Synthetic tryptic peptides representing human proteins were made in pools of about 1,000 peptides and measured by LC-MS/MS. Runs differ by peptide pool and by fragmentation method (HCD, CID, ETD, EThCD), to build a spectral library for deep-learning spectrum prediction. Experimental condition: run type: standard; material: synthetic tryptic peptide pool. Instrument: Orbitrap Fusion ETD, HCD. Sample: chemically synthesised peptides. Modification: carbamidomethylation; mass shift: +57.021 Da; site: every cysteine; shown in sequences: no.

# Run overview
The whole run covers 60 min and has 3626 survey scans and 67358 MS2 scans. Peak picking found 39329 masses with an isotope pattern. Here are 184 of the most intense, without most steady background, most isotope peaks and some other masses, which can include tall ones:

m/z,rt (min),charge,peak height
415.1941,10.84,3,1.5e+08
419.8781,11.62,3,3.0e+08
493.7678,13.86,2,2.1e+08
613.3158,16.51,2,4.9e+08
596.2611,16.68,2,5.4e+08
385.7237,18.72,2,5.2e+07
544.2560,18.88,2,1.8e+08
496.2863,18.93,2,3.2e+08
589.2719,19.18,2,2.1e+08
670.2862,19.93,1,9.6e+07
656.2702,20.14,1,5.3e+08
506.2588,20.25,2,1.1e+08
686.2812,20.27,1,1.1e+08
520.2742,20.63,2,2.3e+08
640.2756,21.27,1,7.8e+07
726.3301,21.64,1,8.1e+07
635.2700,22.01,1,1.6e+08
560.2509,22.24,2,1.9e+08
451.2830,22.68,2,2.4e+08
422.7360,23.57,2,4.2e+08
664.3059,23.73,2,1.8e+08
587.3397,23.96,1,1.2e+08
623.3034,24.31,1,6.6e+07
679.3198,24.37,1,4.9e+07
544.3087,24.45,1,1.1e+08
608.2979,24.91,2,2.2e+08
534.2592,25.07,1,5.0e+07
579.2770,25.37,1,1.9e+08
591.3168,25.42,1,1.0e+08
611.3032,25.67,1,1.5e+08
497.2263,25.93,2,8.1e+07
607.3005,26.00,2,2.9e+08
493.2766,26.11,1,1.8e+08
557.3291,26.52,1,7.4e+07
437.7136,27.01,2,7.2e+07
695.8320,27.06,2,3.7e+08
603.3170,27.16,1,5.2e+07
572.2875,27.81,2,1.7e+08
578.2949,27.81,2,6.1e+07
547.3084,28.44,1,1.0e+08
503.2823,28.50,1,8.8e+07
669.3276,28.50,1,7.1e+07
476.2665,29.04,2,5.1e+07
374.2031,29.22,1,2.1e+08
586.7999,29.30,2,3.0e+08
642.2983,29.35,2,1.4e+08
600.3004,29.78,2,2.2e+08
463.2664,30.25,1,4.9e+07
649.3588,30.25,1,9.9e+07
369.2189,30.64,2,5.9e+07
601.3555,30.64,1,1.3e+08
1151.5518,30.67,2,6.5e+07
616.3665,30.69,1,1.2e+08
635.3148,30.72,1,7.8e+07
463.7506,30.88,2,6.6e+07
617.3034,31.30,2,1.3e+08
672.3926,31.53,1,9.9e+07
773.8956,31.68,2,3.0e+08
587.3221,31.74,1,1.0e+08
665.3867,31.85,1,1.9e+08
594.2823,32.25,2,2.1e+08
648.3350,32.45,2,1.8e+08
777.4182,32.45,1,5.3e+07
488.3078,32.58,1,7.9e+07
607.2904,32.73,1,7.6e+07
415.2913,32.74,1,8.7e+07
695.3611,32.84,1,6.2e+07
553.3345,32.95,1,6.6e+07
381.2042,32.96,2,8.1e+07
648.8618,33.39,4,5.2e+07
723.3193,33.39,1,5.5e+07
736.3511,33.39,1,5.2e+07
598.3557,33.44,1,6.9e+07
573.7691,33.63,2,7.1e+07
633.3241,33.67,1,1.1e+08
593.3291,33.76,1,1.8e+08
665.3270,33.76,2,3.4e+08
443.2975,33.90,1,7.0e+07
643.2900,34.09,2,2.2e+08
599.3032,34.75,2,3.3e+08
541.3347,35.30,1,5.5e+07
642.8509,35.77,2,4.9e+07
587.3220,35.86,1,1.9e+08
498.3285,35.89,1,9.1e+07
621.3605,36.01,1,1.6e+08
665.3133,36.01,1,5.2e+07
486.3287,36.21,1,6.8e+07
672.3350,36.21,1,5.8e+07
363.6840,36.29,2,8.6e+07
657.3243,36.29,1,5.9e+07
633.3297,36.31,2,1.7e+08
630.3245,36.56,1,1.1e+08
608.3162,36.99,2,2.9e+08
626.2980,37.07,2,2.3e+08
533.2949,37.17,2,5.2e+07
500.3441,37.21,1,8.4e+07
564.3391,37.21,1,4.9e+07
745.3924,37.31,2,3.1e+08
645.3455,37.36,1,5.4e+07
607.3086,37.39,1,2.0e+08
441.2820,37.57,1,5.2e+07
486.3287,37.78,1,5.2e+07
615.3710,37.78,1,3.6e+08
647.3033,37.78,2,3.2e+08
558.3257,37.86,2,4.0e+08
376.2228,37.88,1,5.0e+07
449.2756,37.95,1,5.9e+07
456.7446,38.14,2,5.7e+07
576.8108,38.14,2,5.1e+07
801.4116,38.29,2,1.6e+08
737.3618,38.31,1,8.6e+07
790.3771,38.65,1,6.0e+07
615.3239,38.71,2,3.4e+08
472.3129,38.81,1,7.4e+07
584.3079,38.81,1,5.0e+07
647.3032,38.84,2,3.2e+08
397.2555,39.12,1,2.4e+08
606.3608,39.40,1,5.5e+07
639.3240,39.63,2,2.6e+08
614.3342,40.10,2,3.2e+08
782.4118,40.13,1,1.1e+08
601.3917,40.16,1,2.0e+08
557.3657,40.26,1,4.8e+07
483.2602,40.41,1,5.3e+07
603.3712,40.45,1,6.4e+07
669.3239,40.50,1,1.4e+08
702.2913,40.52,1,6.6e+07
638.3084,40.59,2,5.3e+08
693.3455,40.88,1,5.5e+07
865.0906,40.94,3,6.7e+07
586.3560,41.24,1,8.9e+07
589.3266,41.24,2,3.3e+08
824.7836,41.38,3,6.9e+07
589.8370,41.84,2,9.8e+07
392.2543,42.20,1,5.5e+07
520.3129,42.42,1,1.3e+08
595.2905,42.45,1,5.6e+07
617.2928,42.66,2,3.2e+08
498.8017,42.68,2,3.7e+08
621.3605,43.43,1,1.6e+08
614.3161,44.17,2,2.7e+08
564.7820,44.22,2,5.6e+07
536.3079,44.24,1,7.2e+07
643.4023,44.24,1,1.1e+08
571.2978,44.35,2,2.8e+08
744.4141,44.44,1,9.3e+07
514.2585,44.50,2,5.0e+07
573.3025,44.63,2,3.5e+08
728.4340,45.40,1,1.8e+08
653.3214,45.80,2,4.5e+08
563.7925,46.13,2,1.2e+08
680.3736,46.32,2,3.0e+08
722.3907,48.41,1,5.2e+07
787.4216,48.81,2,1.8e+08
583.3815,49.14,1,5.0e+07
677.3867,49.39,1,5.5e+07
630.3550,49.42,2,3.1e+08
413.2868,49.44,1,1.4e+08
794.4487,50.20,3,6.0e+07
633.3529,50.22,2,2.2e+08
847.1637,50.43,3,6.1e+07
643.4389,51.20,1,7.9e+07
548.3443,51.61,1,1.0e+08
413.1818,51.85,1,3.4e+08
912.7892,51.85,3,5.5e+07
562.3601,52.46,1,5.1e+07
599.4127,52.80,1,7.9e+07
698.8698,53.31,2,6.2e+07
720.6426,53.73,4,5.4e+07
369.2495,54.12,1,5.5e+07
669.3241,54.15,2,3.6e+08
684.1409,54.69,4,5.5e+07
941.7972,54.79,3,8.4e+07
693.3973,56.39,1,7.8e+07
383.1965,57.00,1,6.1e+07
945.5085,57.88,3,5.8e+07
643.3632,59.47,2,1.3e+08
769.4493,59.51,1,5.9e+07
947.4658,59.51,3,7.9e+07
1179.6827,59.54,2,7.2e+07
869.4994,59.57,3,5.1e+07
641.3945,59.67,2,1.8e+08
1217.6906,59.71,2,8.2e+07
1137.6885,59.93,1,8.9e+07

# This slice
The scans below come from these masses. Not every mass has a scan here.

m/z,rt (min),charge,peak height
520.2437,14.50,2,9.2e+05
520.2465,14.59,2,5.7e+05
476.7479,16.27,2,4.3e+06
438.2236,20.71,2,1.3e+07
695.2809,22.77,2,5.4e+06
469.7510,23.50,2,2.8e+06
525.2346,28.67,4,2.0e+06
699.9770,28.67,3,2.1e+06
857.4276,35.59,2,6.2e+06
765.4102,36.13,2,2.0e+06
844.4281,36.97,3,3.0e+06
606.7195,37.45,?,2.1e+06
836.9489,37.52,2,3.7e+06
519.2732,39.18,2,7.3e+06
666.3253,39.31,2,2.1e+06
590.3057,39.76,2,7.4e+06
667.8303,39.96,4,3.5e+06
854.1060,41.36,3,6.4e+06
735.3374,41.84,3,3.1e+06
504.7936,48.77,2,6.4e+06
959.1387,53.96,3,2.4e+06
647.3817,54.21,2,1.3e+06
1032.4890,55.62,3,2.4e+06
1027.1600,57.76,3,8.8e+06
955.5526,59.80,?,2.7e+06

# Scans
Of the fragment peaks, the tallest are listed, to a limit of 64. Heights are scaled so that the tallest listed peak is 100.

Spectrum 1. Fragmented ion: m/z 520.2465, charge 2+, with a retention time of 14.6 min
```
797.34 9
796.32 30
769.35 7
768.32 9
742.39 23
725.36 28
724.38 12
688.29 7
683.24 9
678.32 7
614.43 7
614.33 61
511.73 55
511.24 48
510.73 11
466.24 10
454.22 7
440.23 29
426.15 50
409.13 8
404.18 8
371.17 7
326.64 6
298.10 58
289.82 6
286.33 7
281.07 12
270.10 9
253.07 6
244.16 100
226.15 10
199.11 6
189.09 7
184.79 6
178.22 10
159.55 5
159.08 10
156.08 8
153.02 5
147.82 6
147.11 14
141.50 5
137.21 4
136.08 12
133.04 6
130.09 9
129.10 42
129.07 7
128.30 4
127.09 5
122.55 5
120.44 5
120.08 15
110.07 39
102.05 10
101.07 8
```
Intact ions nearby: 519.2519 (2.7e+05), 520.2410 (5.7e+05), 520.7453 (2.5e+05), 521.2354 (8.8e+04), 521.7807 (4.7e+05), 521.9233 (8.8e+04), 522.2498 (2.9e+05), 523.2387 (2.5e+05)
Best match: CHQPCIPK
Estimated probability: 0.99
Annotated peaks: 244.16 -> y2 | 614.33 -> y5 | 298.10 -> b2 | 511.73 -> p-NH3^2+ | 426.15 -> b3 | 511.24 -> p-H2O^2+ | 129.10 -> y1-H2O | 110.07 -> immonium H | 796.32 -> b6 | 440.23 -> y7^2+ | 725.36 -> y6-NH3 | 742.39 -> y6 | 147.11 -> y1 | 226.15 -> y2-H2O | 270.10 -> a2 | 768.32 -> a6 | 797.34 -> b6 isotope | 130.09 -> y1-NH3 | 683.24 -> b5 | 409.13 -> b3-NH3 | 101.07 -> immonium Q | 371.17 -> PCI internal | 133.04 -> a1

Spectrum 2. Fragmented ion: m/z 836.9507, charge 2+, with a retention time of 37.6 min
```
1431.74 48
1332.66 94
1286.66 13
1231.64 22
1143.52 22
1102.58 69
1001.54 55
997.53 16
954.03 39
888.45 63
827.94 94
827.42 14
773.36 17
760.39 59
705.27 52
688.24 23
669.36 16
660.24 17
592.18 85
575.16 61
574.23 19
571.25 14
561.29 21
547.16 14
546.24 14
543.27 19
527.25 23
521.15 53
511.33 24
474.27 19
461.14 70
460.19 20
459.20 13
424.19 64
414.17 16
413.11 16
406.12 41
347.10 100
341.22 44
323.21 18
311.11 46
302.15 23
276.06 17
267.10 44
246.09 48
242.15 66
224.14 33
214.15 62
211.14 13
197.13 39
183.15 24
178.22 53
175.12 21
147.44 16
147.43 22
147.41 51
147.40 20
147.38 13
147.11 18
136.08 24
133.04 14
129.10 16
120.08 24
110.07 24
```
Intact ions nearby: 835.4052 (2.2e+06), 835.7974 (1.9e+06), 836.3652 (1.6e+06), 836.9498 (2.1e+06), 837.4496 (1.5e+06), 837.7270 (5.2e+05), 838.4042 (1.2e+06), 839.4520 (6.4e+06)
Best match: QLVTETLQQASRVAE
Estimated probability: 0.99
Annotated peaks: 827.94 -> p-H2O^2+ | 1332.66 -> y12 | 1102.58 -> y10 | 242.15 -> b2 | 888.45 -> y8 | 214.15 -> a2 | 760.39 -> y7 | 1001.54 -> y9 | 1431.74 -> y13 | 341.22 -> b3 | 224.14 -> b2-H2O | 1231.64 -> y11 | 561.29 -> y5 | 474.27 -> y4 | 323.21 -> b3-H2O | 669.36 -> b12-H2O^2+

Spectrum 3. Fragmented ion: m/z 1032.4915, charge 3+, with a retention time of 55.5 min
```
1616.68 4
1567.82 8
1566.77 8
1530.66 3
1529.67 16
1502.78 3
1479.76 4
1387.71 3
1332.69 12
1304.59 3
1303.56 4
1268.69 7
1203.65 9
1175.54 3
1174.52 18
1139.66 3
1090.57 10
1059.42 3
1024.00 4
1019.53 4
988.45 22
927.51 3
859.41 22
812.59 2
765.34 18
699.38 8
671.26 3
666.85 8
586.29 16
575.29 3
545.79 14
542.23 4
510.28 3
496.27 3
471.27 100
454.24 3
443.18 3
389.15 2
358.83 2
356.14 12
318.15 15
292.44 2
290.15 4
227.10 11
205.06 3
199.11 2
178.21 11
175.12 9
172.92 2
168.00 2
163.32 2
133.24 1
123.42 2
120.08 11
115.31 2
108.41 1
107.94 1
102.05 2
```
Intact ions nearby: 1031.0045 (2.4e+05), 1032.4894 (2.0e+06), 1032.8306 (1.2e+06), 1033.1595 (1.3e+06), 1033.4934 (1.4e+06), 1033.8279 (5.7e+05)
Best match: M[Oxidation]GLLAFRDVALEFSPEEWECLDPAQR
Estimated probability: 0.99
Annotated peaks: 471.27 -> y4 | 859.41 -> y7 | 988.45 -> y8 | 1174.52 -> y9 | 765.34 -> y12^2+ | 586.29 -> y5 | 1529.67 -> y12 | 318.15 -> b3 | 545.79 -> b10^2+ | 1332.69 -> b12 | 356.14 -> PEE internal | 120.08 -> immonium F | 227.10 -> PE internal | 1090.57 -> b10 | 1203.65 -> b11 | 175.12 -> y1 | 666.85 -> b12^2+ | 699.38 -> y6 | 1268.69 -> b12-CH4SO | 1019.53 -> b9 | 290.15 -> a3 | 1479.76 -> b13 | 542.23 -> PEEW internal | 1303.56 -> y10 | 1616.68 -> y13 | 1530.66 -> y12 isotope | 1304.59 -> b22-NH3^2+ | 1175.54 -> y9 isotope | 1502.78 -> b14-CH4SO | 443.18 -> SPEE internal | 1139.66 -> b11-CH4SO | 454.24 -> y4-NH3 | 671.26 -> PEEWE internal | 205.06 -> b2 | 510.28 -> b9^2+ | 199.11 -> PE-CO internal | 389.15 -> CLD internal | 102.05 -> immonium E

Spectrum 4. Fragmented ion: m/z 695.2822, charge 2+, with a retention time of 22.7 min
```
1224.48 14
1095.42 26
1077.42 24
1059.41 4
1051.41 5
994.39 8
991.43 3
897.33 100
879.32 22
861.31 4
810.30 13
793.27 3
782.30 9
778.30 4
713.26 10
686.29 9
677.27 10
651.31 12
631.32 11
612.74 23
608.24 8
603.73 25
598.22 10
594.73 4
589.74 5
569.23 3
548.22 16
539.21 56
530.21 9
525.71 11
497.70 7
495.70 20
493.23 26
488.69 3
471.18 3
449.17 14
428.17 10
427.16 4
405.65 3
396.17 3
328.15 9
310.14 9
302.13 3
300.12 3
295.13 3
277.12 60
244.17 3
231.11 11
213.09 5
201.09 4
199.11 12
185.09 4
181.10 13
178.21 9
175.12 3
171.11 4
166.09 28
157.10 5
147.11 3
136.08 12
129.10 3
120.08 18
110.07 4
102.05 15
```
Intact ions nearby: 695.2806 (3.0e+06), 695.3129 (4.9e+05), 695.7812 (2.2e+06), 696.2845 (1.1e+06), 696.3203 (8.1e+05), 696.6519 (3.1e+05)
Best match: SPDGNHSSDPTEF
Estimated probability: 0.99
Annotated peaks: 897.33 -> b9 | 277.12 -> y2-H2O | 539.21 -> b11-H2O^2+ | 166.09 -> y1 | 493.23 -> y4 | 1095.42 -> b11 | 603.73 -> b12-H2O^2+ | 1077.42 -> b11-H2O | 612.74 -> b12^2+ | 879.32 -> b9-H2O | 120.08 -> immonium F | 548.22 -> b11^2+ | 102.05 -> immonium E | 449.17 -> b9^2+ | 1224.48 -> b12 | 181.10 -> PT-H2O internal | 199.11 -> PT internal | 677.27 -> b7-H2O | 782.30 -> b8 | 310.14 -> PTE-H2O internal | 328.15 -> PTE internal | 608.24 -> b6 | 994.39 -> b10 | 497.70 -> b10^2+ | 213.09 -> PD internal | 157.10 -> a2 | 171.11 -> PT-CO internal | 185.09 -> b2 | 110.07 -> immonium H | 594.73 -> y11-NH3^2+ | 427.16 -> HSSD internal | 488.69 -> b10-H2O^2+ | 300.12 -> b3 | 471.18 -> b5 | 396.17 -> y3 | 295.13 -> y2

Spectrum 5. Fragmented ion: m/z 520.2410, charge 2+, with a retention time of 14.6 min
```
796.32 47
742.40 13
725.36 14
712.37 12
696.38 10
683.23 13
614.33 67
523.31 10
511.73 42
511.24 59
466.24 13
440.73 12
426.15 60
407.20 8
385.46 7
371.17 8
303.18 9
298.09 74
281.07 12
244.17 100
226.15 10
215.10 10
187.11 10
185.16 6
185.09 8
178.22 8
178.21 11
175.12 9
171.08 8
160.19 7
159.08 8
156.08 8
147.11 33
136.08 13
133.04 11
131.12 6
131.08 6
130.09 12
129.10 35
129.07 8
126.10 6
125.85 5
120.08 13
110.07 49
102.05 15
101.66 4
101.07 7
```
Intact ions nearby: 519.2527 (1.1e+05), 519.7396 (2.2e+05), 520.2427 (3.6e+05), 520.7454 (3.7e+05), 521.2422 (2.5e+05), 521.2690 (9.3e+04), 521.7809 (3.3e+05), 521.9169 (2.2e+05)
Same precursor as scan 1 and at about the same time. Shared peaks include that scan's b2, b3, b5, b6, y1, y2, y5 and y6.
Best match: CHQPCIPK
Estimated probability: 0.90
Annotated peaks: 244.17 -> y2 | 298.09 -> b2 | 614.33 -> y5 | 426.15 -> b3 | 511.24 -> p-H2O^2+ | 110.07 -> immonium H | 796.32 -> b6 | 511.73 -> p-NH3^2+ | 129.10 -> y1-H2O | 147.11 -> y1 | 725.36 -> y6-NH3 | 683.23 -> b5 | 742.40 -> y6 | 130.09 -> y1-NH3 | 133.04 -> a1 | 226.15 -> y2-H2O | 371.17 -> PCI internal | 101.07 -> immonium Q

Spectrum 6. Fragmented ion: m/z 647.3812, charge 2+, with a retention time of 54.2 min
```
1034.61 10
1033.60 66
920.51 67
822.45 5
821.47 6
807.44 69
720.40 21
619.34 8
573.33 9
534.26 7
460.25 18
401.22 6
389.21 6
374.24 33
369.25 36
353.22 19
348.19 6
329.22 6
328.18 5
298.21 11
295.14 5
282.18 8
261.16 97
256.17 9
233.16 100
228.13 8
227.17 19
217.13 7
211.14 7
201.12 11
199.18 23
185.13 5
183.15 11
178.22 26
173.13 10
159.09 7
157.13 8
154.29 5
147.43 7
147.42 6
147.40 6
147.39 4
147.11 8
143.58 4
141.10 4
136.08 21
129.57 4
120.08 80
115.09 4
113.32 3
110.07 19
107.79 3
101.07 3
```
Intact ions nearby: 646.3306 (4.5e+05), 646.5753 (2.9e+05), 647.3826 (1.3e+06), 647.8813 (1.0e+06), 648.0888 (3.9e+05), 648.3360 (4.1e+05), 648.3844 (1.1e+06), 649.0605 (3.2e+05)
Best match: FIILSFLAQNK
Estimated probability: 0.99
Annotated peaks: 233.16 -> a2 | 261.16 -> b2 | 120.08 -> immonium F | 807.44 -> y7 | 920.51 -> y8 | 1033.60 -> b9 | 374.24 -> b3 | 199.18 -> II-CO internal | 720.40 -> y6 | 227.17 -> II internal | 460.25 -> y4 | 201.12 -> LS internal | 173.13 -> LS-CO internal | 1034.61 -> b9 isotope | 573.33 -> y5 | 157.13 -> LA-CO internal | 147.11 -> y1 | 389.21 -> y3 | 348.19 -> LSF internal | 185.13 -> LA internal | 101.07 -> immonium Q

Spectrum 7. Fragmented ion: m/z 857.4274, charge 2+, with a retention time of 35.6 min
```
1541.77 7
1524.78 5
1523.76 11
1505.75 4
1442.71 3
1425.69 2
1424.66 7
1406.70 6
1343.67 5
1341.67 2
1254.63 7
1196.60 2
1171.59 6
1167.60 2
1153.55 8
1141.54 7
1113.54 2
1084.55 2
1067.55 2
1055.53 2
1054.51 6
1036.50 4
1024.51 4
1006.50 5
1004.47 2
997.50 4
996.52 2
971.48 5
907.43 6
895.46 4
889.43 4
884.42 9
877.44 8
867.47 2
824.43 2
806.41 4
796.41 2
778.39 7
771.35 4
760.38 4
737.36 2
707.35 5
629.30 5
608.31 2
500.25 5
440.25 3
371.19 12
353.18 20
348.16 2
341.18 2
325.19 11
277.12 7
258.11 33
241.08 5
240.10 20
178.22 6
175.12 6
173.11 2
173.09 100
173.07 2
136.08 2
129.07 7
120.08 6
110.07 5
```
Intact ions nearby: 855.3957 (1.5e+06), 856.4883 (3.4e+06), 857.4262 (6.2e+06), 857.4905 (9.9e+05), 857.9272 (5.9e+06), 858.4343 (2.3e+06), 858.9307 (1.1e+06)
Best match: EQIFEASQAHLSTVPG
Estimated probability: 0.99
Annotated peaks: 173.09 -> y2 | 258.11 -> b2 | 353.18 -> b3-H2O | 240.10 -> b2-H2O | 371.19 -> b3 | 1523.76 -> b14-H2O | 1424.66 -> b13-H2O | 277.12 -> FE internal | 1141.54 -> b10 | 1254.63 -> b11 | 1541.77 -> b14 | 120.08 -> immonium F | 110.07 -> immonium H | 241.08 -> b2-NH3 | 1524.78 -> b14-NH3 | 500.25 -> b4-H2O | 1343.67 -> y13 | 629.30 -> b5-H2O | 1442.71 -> b13 | 1341.67 -> b12 | 996.52 -> y10 | 1425.69 -> b13-NH3 | 1067.55 -> y11 | 1004.47 -> b9 | 348.16 -> FEA internal | 1113.54 -> a10 | 1196.60 -> y12

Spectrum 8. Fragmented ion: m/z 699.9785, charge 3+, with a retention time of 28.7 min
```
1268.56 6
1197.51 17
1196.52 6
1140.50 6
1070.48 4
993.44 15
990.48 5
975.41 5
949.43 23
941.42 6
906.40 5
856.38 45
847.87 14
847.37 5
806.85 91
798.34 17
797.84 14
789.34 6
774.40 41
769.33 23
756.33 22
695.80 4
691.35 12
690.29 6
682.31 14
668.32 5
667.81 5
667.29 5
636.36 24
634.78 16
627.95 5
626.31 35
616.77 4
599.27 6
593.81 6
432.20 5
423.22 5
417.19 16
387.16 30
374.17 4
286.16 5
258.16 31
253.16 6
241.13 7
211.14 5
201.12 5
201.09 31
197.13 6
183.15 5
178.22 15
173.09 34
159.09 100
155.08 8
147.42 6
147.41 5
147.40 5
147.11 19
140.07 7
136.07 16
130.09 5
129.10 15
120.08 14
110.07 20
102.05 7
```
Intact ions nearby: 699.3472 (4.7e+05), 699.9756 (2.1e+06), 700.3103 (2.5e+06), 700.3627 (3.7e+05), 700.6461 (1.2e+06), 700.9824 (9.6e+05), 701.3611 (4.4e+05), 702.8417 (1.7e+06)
Best match: AEWVTNEAGFSHSHQHGFG
Estimated probability: 0.99
Annotated peaks: 159.09 -> immonium W | 806.85 -> y15^2+ | 856.38 -> y16^2+ | 173.09 -> a2 | 258.16 -> WV-CO internal | 201.09 -> b2 | 387.16 -> b3 | 949.43 -> y17^2+ | 769.33 -> y7 | 756.33 -> y14^2+ | 110.07 -> immonium H | 1197.51 -> y11 | 798.34 -> y15-NH3^2+ | 417.19 -> y4 | 634.78 -> y12^2+ | 993.44 -> y9 | 682.31 -> y6 | 797.84 -> y15-H2O^2+ | 847.87 -> y16-NH3^2+ | 120.08 -> immonium F | 102.05 -> immonium E | 1140.50 -> y10 | 690.29 -> y13-H2O^2+ | 599.27 -> y11^2+ | 1268.56 -> y12 | 941.42 -> b9-NH3 | 201.12 -> VT internal | 847.37 -> y16-H2O^2+ | 286.16 -> WV internal | 906.40 -> y8 | 975.41 -> y9-H2O

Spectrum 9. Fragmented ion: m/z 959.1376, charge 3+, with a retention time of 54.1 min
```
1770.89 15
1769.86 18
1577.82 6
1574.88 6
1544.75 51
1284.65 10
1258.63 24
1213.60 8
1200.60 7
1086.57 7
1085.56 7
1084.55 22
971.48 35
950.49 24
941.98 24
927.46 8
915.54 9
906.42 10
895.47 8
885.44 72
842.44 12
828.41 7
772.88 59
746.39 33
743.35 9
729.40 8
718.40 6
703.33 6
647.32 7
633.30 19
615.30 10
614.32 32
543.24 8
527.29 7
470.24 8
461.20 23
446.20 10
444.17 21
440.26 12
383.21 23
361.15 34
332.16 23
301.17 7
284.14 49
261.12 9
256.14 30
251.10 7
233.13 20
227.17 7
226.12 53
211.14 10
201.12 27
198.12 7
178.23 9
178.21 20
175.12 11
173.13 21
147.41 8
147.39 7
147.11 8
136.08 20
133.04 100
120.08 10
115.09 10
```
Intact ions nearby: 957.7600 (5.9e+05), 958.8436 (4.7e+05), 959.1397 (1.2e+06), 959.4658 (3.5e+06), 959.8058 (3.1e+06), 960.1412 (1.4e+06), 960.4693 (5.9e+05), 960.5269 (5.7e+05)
Best match: SLCPWVSYLPQPYAELEEVSSHVGK
Estimated probability: 0.99
Annotated peaks: 133.04 -> immonium C(cam) | 885.44 -> y16^2+ | 772.88 -> y14^2+ | 226.12 -> PQ internal | 1544.75 -> y14 | 284.14 -> PW internal | 971.48 -> y9 | 361.15 -> b3 | 746.39 -> PWVSYL internal | 614.32 -> y6 | 256.14 -> PW-CO internal | 201.12 -> b2 | 941.98 -> y17^2+ | 383.21 -> PWV internal | 332.16 -> PYA internal | 461.20 -> PYAE internal | 1084.55 -> y10 | 444.17 -> CPW internal | 173.13 -> a2 | 233.13 -> PY-CO internal | 136.08 -> immonium Y | 633.30 -> PWVSY internal | 1769.86 -> y16 | 1770.89 -> y16 isotope | 842.44 -> y8 | 440.26 -> y4 | 1284.65 -> y12 | 211.14 -> LP internal | 261.12 -> PY internal | 743.35 -> b6 | 147.11 -> y1 | 1213.60 -> y11 | 470.24 -> PWVS internal | 543.24 -> CPWV internal | 1200.60 -> y21-H2O^2+ | 251.10 -> SY internal | 198.12 -> PQ-CO internal | 527.29 -> y5 | 1086.57 -> y10 2nd isotope | 1085.56 -> y10 isotope | 703.33 -> PYAELE internal

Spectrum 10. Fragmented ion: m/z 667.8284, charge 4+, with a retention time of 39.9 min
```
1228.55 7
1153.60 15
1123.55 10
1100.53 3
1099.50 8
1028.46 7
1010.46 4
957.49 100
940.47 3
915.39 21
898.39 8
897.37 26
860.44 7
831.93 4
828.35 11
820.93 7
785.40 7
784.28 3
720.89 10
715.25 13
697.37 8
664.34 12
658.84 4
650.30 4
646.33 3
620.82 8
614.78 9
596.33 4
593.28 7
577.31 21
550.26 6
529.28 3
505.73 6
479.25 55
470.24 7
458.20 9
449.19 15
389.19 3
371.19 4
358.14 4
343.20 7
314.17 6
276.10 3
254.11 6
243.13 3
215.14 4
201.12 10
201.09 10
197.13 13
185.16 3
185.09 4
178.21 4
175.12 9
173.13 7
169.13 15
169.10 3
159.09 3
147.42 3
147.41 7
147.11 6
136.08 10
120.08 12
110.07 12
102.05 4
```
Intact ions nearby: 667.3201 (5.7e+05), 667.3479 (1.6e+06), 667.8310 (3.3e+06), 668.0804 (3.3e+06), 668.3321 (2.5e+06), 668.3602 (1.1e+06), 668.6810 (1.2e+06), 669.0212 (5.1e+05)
Best match: PSHDYDISLAELSSPVPYTNAVHR
Estimated probability: 0.99
Annotated peaks: 957.49 -> y8 | 479.25 -> y8^2+ | 897.37 -> b8-H2O | 915.39 -> b8 | 577.31 -> y10^2+ | 169.13 -> PV-CO internal | 449.19 -> b8-H2O^2+ | 1153.60 -> y10 | 197.13 -> PV internal | 715.25 -> b6 | 664.34 -> y12^2+ | 110.07 -> immonium H | 828.35 -> b7 | 720.89 -> y13^2+ | 201.09 -> AE internal | 201.12 -> IS internal | 136.08 -> immonium Y | 175.12 -> y1 | 614.78 -> b11^2+ | 458.20 -> b8^2+ | 898.39 -> b8-H2O isotope | 620.82 -> y11^2+ | 697.37 -> y6 | 1099.50 -> b10 | 1028.46 -> b9 | 860.44 -> y7 | 1228.55 -> b11 | 820.93 -> y15^2+ | 470.24 -> y8-H2O^2+ | 173.13 -> IS-CO internal | 785.40 -> y14^2+ | 550.26 -> b10^2+ | 505.73 -> b9-H2O^2+ | 314.17 -> LAE internal | 358.14 -> b6^2+ | 1010.46 -> b9-H2O | 102.05 -> immonium E | 185.09 -> b2 | 371.19 -> SSPV internal | 596.33 -> y5 | 215.14 -> EL-CO internal | 243.13 -> EL internal | 940.47 -> y8-NH3 | 646.33 -> PYTNAV internal

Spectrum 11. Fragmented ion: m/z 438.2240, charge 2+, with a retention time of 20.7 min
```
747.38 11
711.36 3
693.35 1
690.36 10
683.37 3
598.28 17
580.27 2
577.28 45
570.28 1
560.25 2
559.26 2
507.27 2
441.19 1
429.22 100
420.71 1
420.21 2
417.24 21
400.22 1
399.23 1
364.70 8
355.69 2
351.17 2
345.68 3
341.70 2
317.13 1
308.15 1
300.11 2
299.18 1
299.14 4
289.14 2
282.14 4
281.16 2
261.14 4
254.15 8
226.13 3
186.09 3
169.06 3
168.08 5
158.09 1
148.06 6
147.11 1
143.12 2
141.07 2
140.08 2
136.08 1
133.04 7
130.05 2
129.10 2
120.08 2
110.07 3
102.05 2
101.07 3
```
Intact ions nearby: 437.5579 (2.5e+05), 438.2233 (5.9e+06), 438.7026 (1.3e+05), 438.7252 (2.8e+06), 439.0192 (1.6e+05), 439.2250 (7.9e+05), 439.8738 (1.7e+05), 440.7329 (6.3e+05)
Best match: QGICRLE
Estimated probability: 0.99
Annotated peaks: 429.22 -> p-H2O^2+ | 577.28 -> y4 | 417.24 -> y3 | 598.28 -> b5-NH3 | 747.38 -> y6 | 690.36 -> y5 | 364.70 -> b6^2+ | 133.04 -> immonium C(cam) | 148.06 -> y1 | 168.08 -> b2-H2O | 261.14 -> y2 | 282.14 -> b3-NH3 | 169.06 -> b2-NH3 | 711.36 -> b6-NH3 | 186.09 -> b2 | 101.07 -> a1 | 345.68 -> y5^2+ | 289.14 -> y4^2+ | 560.25 -> y4-NH3 | 102.05 -> immonium E | 559.26 -> y4-H2O | 130.05 -> y1-H2O | 281.16 -> b3-H2O | 355.69 -> b6-H2O^2+ | 317.13 -> CR internal | 399.23 -> y3-H2O | 308.15 -> b5^2+ | 441.19 -> b4-H2O | 400.22 -> y3-NH3 | 158.09 -> a2

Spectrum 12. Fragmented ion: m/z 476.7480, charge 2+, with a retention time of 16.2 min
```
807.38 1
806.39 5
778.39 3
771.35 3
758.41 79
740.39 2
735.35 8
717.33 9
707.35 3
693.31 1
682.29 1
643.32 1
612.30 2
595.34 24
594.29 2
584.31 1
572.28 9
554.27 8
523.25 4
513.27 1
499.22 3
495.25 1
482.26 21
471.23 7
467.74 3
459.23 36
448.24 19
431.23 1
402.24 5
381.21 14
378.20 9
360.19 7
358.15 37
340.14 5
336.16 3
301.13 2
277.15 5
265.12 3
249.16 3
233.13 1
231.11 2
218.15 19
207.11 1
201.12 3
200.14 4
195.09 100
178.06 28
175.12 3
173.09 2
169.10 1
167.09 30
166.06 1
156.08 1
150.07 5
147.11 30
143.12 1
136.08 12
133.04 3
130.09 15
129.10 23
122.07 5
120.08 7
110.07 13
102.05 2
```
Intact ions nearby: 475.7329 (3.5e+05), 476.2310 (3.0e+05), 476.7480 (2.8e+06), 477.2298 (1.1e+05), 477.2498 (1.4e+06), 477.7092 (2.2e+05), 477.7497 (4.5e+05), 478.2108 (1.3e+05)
Best match: GHYITYAK
Estimated probability: 0.99
Annotated peaks: 195.09 -> b2 | 758.41 -> y6 | 358.15 -> b3 | 167.09 -> a2 | 147.11 -> y1 | 595.34 -> y5 | 129.10 -> y1-H2O | 482.26 -> y4 | 448.24 -> y7^2+ | 218.15 -> y2 | 130.09 -> y1-NH3 | 381.21 -> y3 | 110.07 -> immonium H | 136.08 -> immonium Y | 572.28 -> b5 | 717.33 -> b6-H2O | 378.20 -> YIT internal | 554.27 -> b5-H2O | 735.35 -> b6 | 471.23 -> b4 | 360.19 -> YIT-H2O internal | 277.15 -> YI internal | 340.14 -> b3-H2O | 806.39 -> b7 | 200.14 -> y2-H2O | 336.16 -> TYA internal | 201.12 -> y2-NH3 | 249.16 -> YI-CO internal | 707.35 -> a6 | 265.12 -> TY internal | 778.39 -> a7 | 467.74 -> p-H2O^2+ | 301.13 -> HY internal | 807.38 -> b7 isotope

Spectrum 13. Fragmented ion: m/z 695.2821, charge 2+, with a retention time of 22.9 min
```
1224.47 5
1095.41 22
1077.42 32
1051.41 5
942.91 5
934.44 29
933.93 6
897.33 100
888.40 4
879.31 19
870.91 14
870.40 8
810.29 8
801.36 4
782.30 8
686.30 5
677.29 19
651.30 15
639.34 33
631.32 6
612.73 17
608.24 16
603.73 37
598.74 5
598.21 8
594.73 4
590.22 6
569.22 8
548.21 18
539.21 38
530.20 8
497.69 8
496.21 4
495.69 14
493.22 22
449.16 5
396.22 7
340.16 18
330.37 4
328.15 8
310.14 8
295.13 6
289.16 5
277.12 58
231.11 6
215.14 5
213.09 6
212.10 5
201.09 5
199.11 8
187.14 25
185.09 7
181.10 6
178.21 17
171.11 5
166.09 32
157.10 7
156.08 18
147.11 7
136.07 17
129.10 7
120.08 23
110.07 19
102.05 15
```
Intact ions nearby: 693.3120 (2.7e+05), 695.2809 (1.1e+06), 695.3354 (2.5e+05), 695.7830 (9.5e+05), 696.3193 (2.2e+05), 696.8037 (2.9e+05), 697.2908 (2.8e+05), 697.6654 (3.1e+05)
The same precursor as scan 4 and at about the same time. The peaks in common include scan 4's b10^2+, b11, b11^2+, b12, b12^2+, y1, y2 and y4.
Best match: SPDGNHSSDPTEF
Estimated probability: 0.99
Annotated peaks: 897.33 -> b9 | 277.12 -> y2-H2O | 539.21 -> b11-H2O^2+ | 603.73 -> b12-H2O^2+ | 1077.42 -> b11-H2O | 166.09 -> y1 | 120.08 -> immonium F | 1095.41 -> b11 | 493.22 -> y4 | 879.31 -> b9-H2O | 110.07 -> immonium H | 548.21 -> b11^2+ | 612.73 -> b12^2+ | 608.24 -> b6 | 102.05 -> immonium E | 497.69 -> b10^2+ | 199.11 -> PT internal | 310.14 -> PTE-H2O internal | 782.30 -> b8 | 328.15 -> PTE internal | 157.10 -> a2 | 185.09 -> b2 | 181.10 -> PT-H2O internal | 590.22 -> b6-H2O | 213.09 -> PD internal | 295.13 -> y2 | 1224.47 -> b12 | 449.16 -> b9^2+ | 171.11 -> PT-CO internal | 594.73 -> y11-NH3^2+

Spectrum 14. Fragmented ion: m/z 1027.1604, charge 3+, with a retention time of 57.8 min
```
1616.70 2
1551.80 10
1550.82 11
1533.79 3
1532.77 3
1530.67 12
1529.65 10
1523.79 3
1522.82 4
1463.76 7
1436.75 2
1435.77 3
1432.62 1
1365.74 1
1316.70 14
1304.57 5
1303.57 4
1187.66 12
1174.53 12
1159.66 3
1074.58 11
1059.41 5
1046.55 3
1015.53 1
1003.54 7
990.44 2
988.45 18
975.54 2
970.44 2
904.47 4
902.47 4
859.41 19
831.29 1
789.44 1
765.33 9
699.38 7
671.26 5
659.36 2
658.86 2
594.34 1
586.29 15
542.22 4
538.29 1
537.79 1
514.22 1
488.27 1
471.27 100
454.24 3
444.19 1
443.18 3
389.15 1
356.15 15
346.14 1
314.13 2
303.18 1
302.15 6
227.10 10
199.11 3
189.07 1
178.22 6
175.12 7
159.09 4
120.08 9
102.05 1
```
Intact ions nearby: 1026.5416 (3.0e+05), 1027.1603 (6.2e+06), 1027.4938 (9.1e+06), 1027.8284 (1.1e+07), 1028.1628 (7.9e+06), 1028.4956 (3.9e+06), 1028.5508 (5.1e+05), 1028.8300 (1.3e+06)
Compared with scan 3, the neutral mass is about 15.99 Da lighter. Recurring here: scan 3's y6, y7, y8, y9, y10, y12, y12^2+ and y13. Moved by the same mass, divided by the ion's charge: scan 3's b2 to 189.07, b3 to 302.15, b9 to 1003.54, b10 to 1074.58, b10^2+ to 537.79.
Best match: MGLLAFRDVALEFSPEEWECLDPAQR
Estimated probability: 0.99
Annotated peaks: 471.27 -> y4 | 859.41 -> y7 | 988.45 -> y8 | 356.15 -> PEE internal | 586.29 -> y5 | 1316.70 -> b12 | 1530.67 -> y12 isotope | 1174.53 -> y9 | 1187.66 -> b11 | 1074.58 -> b10 | 1550.82 -> b14 | 227.10 -> PE internal | 1551.80 -> b14 isotope | 1529.65 -> y12 | 120.08 -> immonium F | 765.33 -> y12^2+ | 175.12 -> y1 | 1003.54 -> b9 | 699.38 -> y6 | 1463.76 -> b13 | 302.15 -> b3 | 671.26 -> PEEWE internal | 1304.57 -> y10 isotope | 159.09 -> immonium W | 1303.57 -> y10 | 542.22 -> PEEW internal | 1522.82 -> a14 | 904.47 -> b8 | 1533.79 -> b14-NH3 | 1523.79 -> a14 isotope | 454.24 -> y4-NH3 | 199.11 -> PE-CO internal | 1532.77 -> b14-H2O | 1159.66 -> a11 | 443.18 -> SPEE internal | 1435.77 -> a13 | 970.44 -> y8-H2O | 1436.75 -> a13 isotope | 1616.70 -> y13 | 659.36 -> b12^2+ isotope | 658.86 -> b12^2+ | 975.54 -> a9 | 314.13 -> SPE internal | 594.34 -> b11^2+ | 537.79 -> b10^2+ | 102.05 -> immonium E | 538.29 -> b10^2+ isotope | 189.07 -> b2 | 1432.62 -> y11 | 303.18 -> y2 | 389.15 -> CLD internal | 789.44 -> b7

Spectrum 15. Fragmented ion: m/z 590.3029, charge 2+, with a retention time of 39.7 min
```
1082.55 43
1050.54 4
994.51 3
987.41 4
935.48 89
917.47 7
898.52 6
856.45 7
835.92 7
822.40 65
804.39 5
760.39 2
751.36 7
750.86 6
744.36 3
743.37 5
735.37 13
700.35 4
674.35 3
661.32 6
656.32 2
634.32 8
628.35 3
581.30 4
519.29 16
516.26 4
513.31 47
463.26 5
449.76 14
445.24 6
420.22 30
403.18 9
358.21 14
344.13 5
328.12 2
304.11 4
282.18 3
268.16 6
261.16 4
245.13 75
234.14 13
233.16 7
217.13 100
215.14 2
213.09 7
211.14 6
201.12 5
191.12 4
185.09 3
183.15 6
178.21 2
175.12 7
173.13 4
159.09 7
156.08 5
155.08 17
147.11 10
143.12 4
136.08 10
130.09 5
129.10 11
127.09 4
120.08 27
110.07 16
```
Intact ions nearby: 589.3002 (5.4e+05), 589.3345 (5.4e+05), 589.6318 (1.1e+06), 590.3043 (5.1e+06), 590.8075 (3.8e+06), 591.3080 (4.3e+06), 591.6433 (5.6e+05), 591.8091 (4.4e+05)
Best match: PFLSTDVWSK
Estimated probability: 0.90
Annotated peaks: 217.13 -> a2 | 935.48 -> y8 | 245.13 -> b2 | 822.40 -> y7 | 1082.55 -> y9 | 420.22 -> y3 | 120.08 -> immonium F | 519.29 -> y4 | 358.21 -> b3 | 735.37 -> y6 | 234.14 -> y2 | 129.10 -> y1-H2O | 147.11 -> y1 | 403.18 -> STDV internal | 634.32 -> y5 | 159.09 -> immonium W | 233.16 -> FL-CO internal | 917.47 -> y8-H2O | 661.32 -> b6 | 445.24 -> b4 | 201.12 -> LS internal | 130.09 -> y1-NH3 | 804.39 -> y7-H2O | 581.30 -> p-H2O^2+ | 173.13 -> LS-CO internal | 304.11 -> STD internal | 261.16 -> FL internal | 760.39 -> b7

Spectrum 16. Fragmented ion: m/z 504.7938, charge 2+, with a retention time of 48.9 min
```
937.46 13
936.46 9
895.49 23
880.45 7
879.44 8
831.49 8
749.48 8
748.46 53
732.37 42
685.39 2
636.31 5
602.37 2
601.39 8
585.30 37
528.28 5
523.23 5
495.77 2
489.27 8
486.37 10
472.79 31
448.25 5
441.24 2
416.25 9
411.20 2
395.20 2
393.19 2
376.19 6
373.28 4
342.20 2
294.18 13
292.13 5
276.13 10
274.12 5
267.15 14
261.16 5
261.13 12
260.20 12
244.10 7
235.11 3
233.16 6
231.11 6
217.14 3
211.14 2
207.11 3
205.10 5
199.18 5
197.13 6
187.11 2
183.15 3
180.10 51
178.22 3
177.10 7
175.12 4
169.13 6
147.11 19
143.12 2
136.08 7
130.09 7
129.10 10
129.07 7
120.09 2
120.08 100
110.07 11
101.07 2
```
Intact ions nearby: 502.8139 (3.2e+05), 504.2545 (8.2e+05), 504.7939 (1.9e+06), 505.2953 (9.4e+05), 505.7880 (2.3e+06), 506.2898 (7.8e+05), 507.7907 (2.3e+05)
Best match: LM[Oxidation]FDLLLK
Estimated probability: 0.99
Annotated peaks: 120.08 -> immonium F | 748.46 -> y6 | 472.79 -> p-CH4SO^2+ | 895.49 -> y7 | 147.11 -> y1 | 260.20 -> y2 | 261.13 -> b2 | 129.10 -> y1-H2O | 486.37 -> y4 | 416.25 -> y7-CH4SO^2+ | 831.49 -> y7-CH4SO | 601.39 -> y5 | 489.27 -> FDLL internal | 130.09 -> y1-NH3 | 197.13 -> b2-CH4SO | 376.19 -> FDL internal | 523.23 -> b4 | 448.25 -> y7^2+ | 636.31 -> b5 | 373.28 -> y3 | 685.39 -> b6-CH4SO | 342.20 -> DLL internal

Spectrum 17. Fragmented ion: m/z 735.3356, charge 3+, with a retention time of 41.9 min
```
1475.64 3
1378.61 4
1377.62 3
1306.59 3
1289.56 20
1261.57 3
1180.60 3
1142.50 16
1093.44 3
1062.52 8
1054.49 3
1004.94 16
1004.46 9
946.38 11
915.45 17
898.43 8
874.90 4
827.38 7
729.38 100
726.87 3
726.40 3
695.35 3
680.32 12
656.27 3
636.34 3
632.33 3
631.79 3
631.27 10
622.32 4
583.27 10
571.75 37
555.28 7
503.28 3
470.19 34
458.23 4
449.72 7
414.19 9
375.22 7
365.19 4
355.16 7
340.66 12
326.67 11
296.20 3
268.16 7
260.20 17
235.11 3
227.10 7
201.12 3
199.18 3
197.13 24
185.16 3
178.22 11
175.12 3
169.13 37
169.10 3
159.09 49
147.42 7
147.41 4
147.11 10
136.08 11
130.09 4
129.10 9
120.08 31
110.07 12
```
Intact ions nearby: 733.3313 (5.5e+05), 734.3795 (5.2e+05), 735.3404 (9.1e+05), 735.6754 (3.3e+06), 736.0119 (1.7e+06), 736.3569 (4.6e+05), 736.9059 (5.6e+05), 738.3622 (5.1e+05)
Best match: PVVCSHFAEDFWPEQDIK
Estimated probability: 0.90
Annotated peaks: 729.38 -> y6 | 159.09 -> immonium W | 571.75 -> b10^2+ | 169.13 -> a2 | 470.19 -> PEQD internal | 120.08 -> immonium F | 197.13 -> b2 | 1289.56 -> b11 | 260.20 -> y2 | 915.45 -> y7 | 1142.50 -> b10 | 110.07 -> immonium H | 340.66 -> b6^2+ | 680.32 -> b6 | 147.11 -> y1 | 583.27 -> PEQDI internal | 129.10 -> y1-H2O | 1004.46 -> y16^2+ | 414.19 -> b7^2+ | 1062.52 -> y8 | 898.43 -> b8 | 375.22 -> y3 | 449.72 -> b8^2+ | 827.38 -> b7 | 227.10 -> PE internal | 355.16 -> PEQ internal | 130.09 -> y1-NH3 | 1378.61 -> y11 isotope | 458.23 -> y7^2+ | 874.90 -> y14^2+ | 365.19 -> y6^2+ | 296.20 -> b3 | 1306.59 -> y10 | 1475.64 -> b12 | 503.28 -> y4 | 632.33 -> y5 | 1261.57 -> a11 | 1377.62 -> y11

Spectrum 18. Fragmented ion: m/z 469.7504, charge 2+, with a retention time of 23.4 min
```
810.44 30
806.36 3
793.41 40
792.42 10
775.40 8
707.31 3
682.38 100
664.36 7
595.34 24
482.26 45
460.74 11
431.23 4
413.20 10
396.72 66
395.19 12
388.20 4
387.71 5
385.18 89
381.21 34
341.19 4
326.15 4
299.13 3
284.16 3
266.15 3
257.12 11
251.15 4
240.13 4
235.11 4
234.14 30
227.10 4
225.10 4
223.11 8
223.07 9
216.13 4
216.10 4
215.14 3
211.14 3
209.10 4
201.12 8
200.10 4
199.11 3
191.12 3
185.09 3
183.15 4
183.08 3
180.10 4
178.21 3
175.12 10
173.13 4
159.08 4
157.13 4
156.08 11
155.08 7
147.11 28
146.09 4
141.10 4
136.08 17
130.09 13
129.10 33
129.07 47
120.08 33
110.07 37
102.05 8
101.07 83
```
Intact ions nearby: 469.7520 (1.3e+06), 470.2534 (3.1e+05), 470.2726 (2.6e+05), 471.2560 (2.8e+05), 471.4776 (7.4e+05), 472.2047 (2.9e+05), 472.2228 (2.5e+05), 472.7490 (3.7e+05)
Best match: GAQSLTFSK
Estimated probability: 0.99
Annotated peaks: 682.38 -> y6 | 101.07 -> a2 | 396.72 -> y7-H2O^2+ | 129.07 -> b2 | 482.26 -> y4 | 793.41 -> y7-NH3 | 381.21 -> y3 | 129.10 -> y1-H2O | 120.08 -> immonium F | 234.14 -> y2 | 810.44 -> y7 | 147.11 -> y1 | 595.34 -> y5 | 130.09 -> y1-NH3 | 257.12 -> b3 | 460.74 -> p-H2O^2+ | 201.12 -> SL internal | 664.36 -> y6-H2O | 235.11 -> FS internal | 200.10 -> AQ internal | 216.10 -> QS internal | 173.13 -> SL-CO internal | 216.13 -> y2-H2O | 326.15 -> b4-H2O | 215.14 -> LT internal

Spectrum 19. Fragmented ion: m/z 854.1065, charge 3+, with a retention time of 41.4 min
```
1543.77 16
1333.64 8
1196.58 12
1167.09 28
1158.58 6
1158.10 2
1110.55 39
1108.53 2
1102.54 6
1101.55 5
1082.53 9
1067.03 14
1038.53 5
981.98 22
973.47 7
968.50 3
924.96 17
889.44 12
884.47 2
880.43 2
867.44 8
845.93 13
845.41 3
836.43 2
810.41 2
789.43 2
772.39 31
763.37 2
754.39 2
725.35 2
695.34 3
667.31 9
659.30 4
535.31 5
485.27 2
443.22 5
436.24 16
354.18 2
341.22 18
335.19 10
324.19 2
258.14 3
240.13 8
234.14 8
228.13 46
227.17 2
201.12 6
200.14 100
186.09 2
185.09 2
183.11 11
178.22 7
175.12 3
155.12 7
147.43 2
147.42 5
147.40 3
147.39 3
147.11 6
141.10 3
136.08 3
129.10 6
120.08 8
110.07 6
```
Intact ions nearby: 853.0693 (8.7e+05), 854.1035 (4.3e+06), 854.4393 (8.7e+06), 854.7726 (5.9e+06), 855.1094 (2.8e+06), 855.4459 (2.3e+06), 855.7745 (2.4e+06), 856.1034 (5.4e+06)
Best match: NILSGLNASFPLHNNTGSSTVTTSK
Estimated probability: 0.99
Annotated peaks: 200.14 -> a2 | 228.13 -> b2 | 1110.55 -> y22^2+ | 772.39 -> y15^2+ | 1167.09 -> y23^2+ | 981.98 -> y19^2+ | 341.22 -> b3 | 924.96 -> y18^2+ | 436.24 -> y4 | 1543.77 -> y15 | 1067.03 -> y21^2+ | 845.93 -> y16^2+ | 1196.58 -> y12 | 889.44 -> y17^2+ | 183.11 -> LS-H2O internal | 335.19 -> y3 | 667.31 -> y13^2+ | 1082.53 -> y11 | 867.44 -> y9 | 1333.64 -> y13 | 234.14 -> y2 | 120.08 -> immonium F | 240.13 -> LSG-H2O internal | 973.47 -> y19-NH3^2+ | 201.12 -> LS internal | 147.11 -> y1 | 129.10 -> y1-H2O | 110.07 -> immonium H | 1158.58 -> y23-NH3^2+ | 1038.53 -> y20^2+ | 1101.55 -> y22-H2O^2+ | 535.31 -> y5 | 258.14 -> LSG internal | 968.50 -> y10 | 810.41 -> y8 | 227.17 -> IL internal | 880.43 -> y17-H2O^2+ | 324.19 -> b3-NH3 | 485.27 -> b5 | 1158.10 -> y23-H2O^2+ | 186.09 -> NA internal

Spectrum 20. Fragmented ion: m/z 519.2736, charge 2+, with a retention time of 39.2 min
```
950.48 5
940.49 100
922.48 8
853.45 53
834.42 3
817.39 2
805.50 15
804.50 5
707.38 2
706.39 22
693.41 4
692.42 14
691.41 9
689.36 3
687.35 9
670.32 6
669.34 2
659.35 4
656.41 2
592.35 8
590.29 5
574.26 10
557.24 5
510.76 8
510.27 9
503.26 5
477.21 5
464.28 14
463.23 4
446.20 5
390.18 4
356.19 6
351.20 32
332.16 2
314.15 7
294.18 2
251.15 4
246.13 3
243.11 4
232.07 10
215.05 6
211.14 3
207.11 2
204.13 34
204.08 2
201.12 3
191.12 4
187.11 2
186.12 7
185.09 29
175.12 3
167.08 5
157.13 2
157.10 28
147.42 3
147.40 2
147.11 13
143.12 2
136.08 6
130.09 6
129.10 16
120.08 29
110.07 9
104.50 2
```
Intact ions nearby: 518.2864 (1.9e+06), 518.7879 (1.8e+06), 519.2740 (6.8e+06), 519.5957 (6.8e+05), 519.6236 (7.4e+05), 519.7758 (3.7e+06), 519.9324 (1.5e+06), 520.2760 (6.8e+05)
Best match: PSFNQLFGK
Estimated probability: 0.99
Annotated peaks: 940.49 -> y8 | 853.45 -> y7 | 204.13 -> y2 | 351.20 -> y3 | 185.09 -> b2 | 120.08 -> immonium F | 157.10 -> a2 | 706.39 -> y6 | 129.10 -> y1-H2O | 464.28 -> y4 | 147.11 -> y1 | 574.26 -> b5 | 510.27 -> p-H2O^2+ | 687.35 -> b6 | 592.35 -> y5 | 922.48 -> y8-H2O | 510.76 -> p-NH3^2+ | 186.12 -> y2-H2O | 314.15 -> b3-H2O | 670.32 -> b6-NH3 | 356.19 -> NQL internal | 130.09 -> y1-NH3 | 477.21 -> SFNQ internal | 557.24 -> b5-NH3 | 167.08 -> b2-H2O | 446.20 -> b4 | 503.26 -> FNQL internal | 390.18 -> FNQ internal | 659.35 -> a6 | 243.11 -> NQ internal | 689.36 -> y6-NH3 | 332.16 -> b3 | 707.38 -> y6 isotope | 187.11 -> y2-NH3 | 817.39 -> b7-NH3 | 669.34 -> b6-H2O

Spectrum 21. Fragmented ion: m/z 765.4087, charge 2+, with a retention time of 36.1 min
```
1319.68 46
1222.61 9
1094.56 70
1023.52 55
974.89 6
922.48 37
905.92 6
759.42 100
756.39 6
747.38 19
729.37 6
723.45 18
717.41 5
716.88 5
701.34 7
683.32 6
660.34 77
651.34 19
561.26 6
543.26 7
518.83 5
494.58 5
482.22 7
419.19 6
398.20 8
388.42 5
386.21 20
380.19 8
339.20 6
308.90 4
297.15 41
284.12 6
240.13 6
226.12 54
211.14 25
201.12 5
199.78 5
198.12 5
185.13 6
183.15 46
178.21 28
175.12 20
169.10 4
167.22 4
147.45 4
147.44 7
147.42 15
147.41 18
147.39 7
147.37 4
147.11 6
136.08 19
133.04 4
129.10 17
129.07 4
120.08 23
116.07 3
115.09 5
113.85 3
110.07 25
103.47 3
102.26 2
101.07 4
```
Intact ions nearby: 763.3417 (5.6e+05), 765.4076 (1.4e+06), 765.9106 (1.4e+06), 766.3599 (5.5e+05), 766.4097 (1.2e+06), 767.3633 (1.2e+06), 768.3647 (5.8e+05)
Best match: PLPQATYPYLPNR
Estimated probability: 0.99
Annotated peaks: 759.42 -> y6 | 660.34 -> y11^2+ | 1094.56 -> y9 | 1023.52 -> y8 | 226.12 -> PQ internal | 183.15 -> a2 | 1319.68 -> y11 | 297.15 -> PQA internal | 922.48 -> y7 | 211.14 -> b2 | 175.12 -> y1 | 386.21 -> y3 | 651.34 -> y11-H2O^2+ | 136.08 -> immonium Y | 1222.61 -> y10 | 398.20 -> PQAT internal | 561.26 -> PQATY internal | 339.20 -> LPQ internal | 198.12 -> PQ-CO internal | 716.88 -> y12^2+ | 101.07 -> immonium Q

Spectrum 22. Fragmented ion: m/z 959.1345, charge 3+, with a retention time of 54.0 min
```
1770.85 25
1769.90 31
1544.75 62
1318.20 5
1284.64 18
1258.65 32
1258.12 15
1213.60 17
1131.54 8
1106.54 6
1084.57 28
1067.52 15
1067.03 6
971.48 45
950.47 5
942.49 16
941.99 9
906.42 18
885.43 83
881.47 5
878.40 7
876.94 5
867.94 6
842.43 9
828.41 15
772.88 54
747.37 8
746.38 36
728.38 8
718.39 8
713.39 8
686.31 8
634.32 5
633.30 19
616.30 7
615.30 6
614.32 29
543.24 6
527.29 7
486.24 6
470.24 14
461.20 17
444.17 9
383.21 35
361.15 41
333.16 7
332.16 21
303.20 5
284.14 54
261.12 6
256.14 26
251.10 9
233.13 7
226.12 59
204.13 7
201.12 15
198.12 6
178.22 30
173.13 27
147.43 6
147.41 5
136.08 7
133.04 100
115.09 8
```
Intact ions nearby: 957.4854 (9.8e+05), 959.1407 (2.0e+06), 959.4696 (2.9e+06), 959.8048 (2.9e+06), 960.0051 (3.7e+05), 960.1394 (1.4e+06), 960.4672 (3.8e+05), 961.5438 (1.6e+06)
Same precursor as scan 9 and at about the same time. The peaks in common include scan 9's y9, y10, y11, y12, y14, y14^2+, y16^2+ and y17^2+.
Best match: SLCPWVSYLPQPYAELEEVSSHVGK
Estimated probability: 0.99
Annotated peaks: 133.04 -> immonium C(cam) | 885.43 -> y16^2+ | 1544.75 -> y14 | 226.12 -> PQ internal | 284.14 -> PW internal | 772.88 -> y14^2+ | 971.48 -> y9 | 361.15 -> b3 | 746.38 -> PWVSYL internal | 383.21 -> PWV internal | 1769.90 -> y16 | 614.32 -> y6 | 1084.57 -> y10 | 173.13 -> a2 | 256.14 -> PW-CO internal | 332.16 -> PYA internal | 633.30 -> PWVSY internal | 1284.64 -> y12 | 461.20 -> PYAE internal | 1213.60 -> y11 | 942.49 -> y17^2+ isotope | 201.12 -> b2 | 1067.52 -> y10-NH3 | 828.41 -> y15-NH3^2+ | 1258.12 -> y22^2+ | 470.24 -> PWVS internal | 941.99 -> y17^2+ | 251.10 -> SY internal | 842.43 -> y8 | 444.17 -> CPW internal | 686.31 -> PQPYAE internal | 713.39 -> y7 | 233.13 -> PY-CO internal | 527.29 -> y5 | 204.13 -> y2 | 136.08 -> immonium Y | 333.16 -> a3 | 1067.03 -> y19^2+ | 486.24 -> y9^2+ | 198.12 -> PQ-CO internal | 261.12 -> PY internal | 543.24 -> CPWV internal | 1106.54 -> b9 | 876.94 -> y16-NH3^2+ | 634.32 -> y12-NH3^2+ | 303.20 -> y3

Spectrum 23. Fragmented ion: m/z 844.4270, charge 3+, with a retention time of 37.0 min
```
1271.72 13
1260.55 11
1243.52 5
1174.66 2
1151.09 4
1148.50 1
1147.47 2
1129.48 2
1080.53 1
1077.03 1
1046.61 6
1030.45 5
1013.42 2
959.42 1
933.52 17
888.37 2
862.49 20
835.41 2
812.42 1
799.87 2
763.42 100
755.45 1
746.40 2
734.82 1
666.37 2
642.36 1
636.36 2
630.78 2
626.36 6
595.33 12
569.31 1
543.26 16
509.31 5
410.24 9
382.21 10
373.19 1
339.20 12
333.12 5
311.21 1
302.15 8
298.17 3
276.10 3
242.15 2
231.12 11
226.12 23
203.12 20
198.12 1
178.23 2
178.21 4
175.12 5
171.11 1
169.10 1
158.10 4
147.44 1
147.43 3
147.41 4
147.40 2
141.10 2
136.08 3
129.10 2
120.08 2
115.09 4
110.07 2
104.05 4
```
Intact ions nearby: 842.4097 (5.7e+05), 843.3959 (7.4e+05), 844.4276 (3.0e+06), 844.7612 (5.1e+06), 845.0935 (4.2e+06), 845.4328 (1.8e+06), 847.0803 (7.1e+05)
Best match: MVAADNQDTSNLPQLAVPAPRVSH
Estimated probability: 0.99
Annotated peaks: 763.42 -> y7 | 226.12 -> PQ internal | 203.12 -> a2 | 862.49 -> y8 | 933.52 -> y9 | 1271.72 -> y12 | 339.20 -> LPQ internal | 595.33 -> y5 | 1260.55 -> b12 | 231.12 -> b2 | 382.21 -> y7^2+ | 410.24 -> PQLA internal | 302.15 -> b3 | 1046.61 -> y10 | 1243.52 -> b12-NH3 | 509.31 -> PQLAV internal | 1151.09 -> y22^2+ | 104.05 -> immonium M | 298.17 -> y5^2+ | 746.40 -> y7-NH3 | 1147.47 -> b11 | 666.37 -> y6 | 1174.66 -> y11 | 636.36 -> y12^2+ | 242.15 -> QL internal | 141.10 -> PA-CO internal | 110.07 -> immonium H | 198.12 -> PQ-CO internal | 169.10 -> PA internal | 373.19 -> b4 | 171.11 -> VA internal

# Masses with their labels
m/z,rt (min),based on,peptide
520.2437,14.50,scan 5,CHQPCIPK
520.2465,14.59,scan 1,CHQPCIPK
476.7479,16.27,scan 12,GHYITYAK
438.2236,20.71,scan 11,QGICRLE
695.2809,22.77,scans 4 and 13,SPDGNHSSDPTEF
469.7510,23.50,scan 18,GAQSLTFSK
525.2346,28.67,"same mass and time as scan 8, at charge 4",AEWVTNEAGFSHSHQHGFG
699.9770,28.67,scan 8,AEWVTNEAGFSHSHQHGFG
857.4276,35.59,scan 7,EQIFEASQAHLSTVPG
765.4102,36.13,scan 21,PLPQATYPYLPNR
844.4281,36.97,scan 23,MVAADNQDTSNLPQLAVPAPRVSH
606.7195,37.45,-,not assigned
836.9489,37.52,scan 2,QLVTETLQQASRVAE
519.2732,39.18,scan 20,PSFNQLFGK
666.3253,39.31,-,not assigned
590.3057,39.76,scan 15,PFLSTDVWSK
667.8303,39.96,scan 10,PSHDYDISLAELSSPVPYTNAVHR
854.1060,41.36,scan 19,NILSGLNASFPLHNNTGSSTVTTSK
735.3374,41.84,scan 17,PVVCSHFAEDFWPEQDIK
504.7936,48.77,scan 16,LM[Oxidation]FDLLLK
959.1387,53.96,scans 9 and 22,SLCPWVSYLPQPYAELEEVSSHVGK
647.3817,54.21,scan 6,FIILSFLAQNK
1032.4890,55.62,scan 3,M[Oxidation]GLLAFRDVALEFSPEEWECLDPAQR
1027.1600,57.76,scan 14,MGLLAFRDVALEFSPEEWECLDPAQR
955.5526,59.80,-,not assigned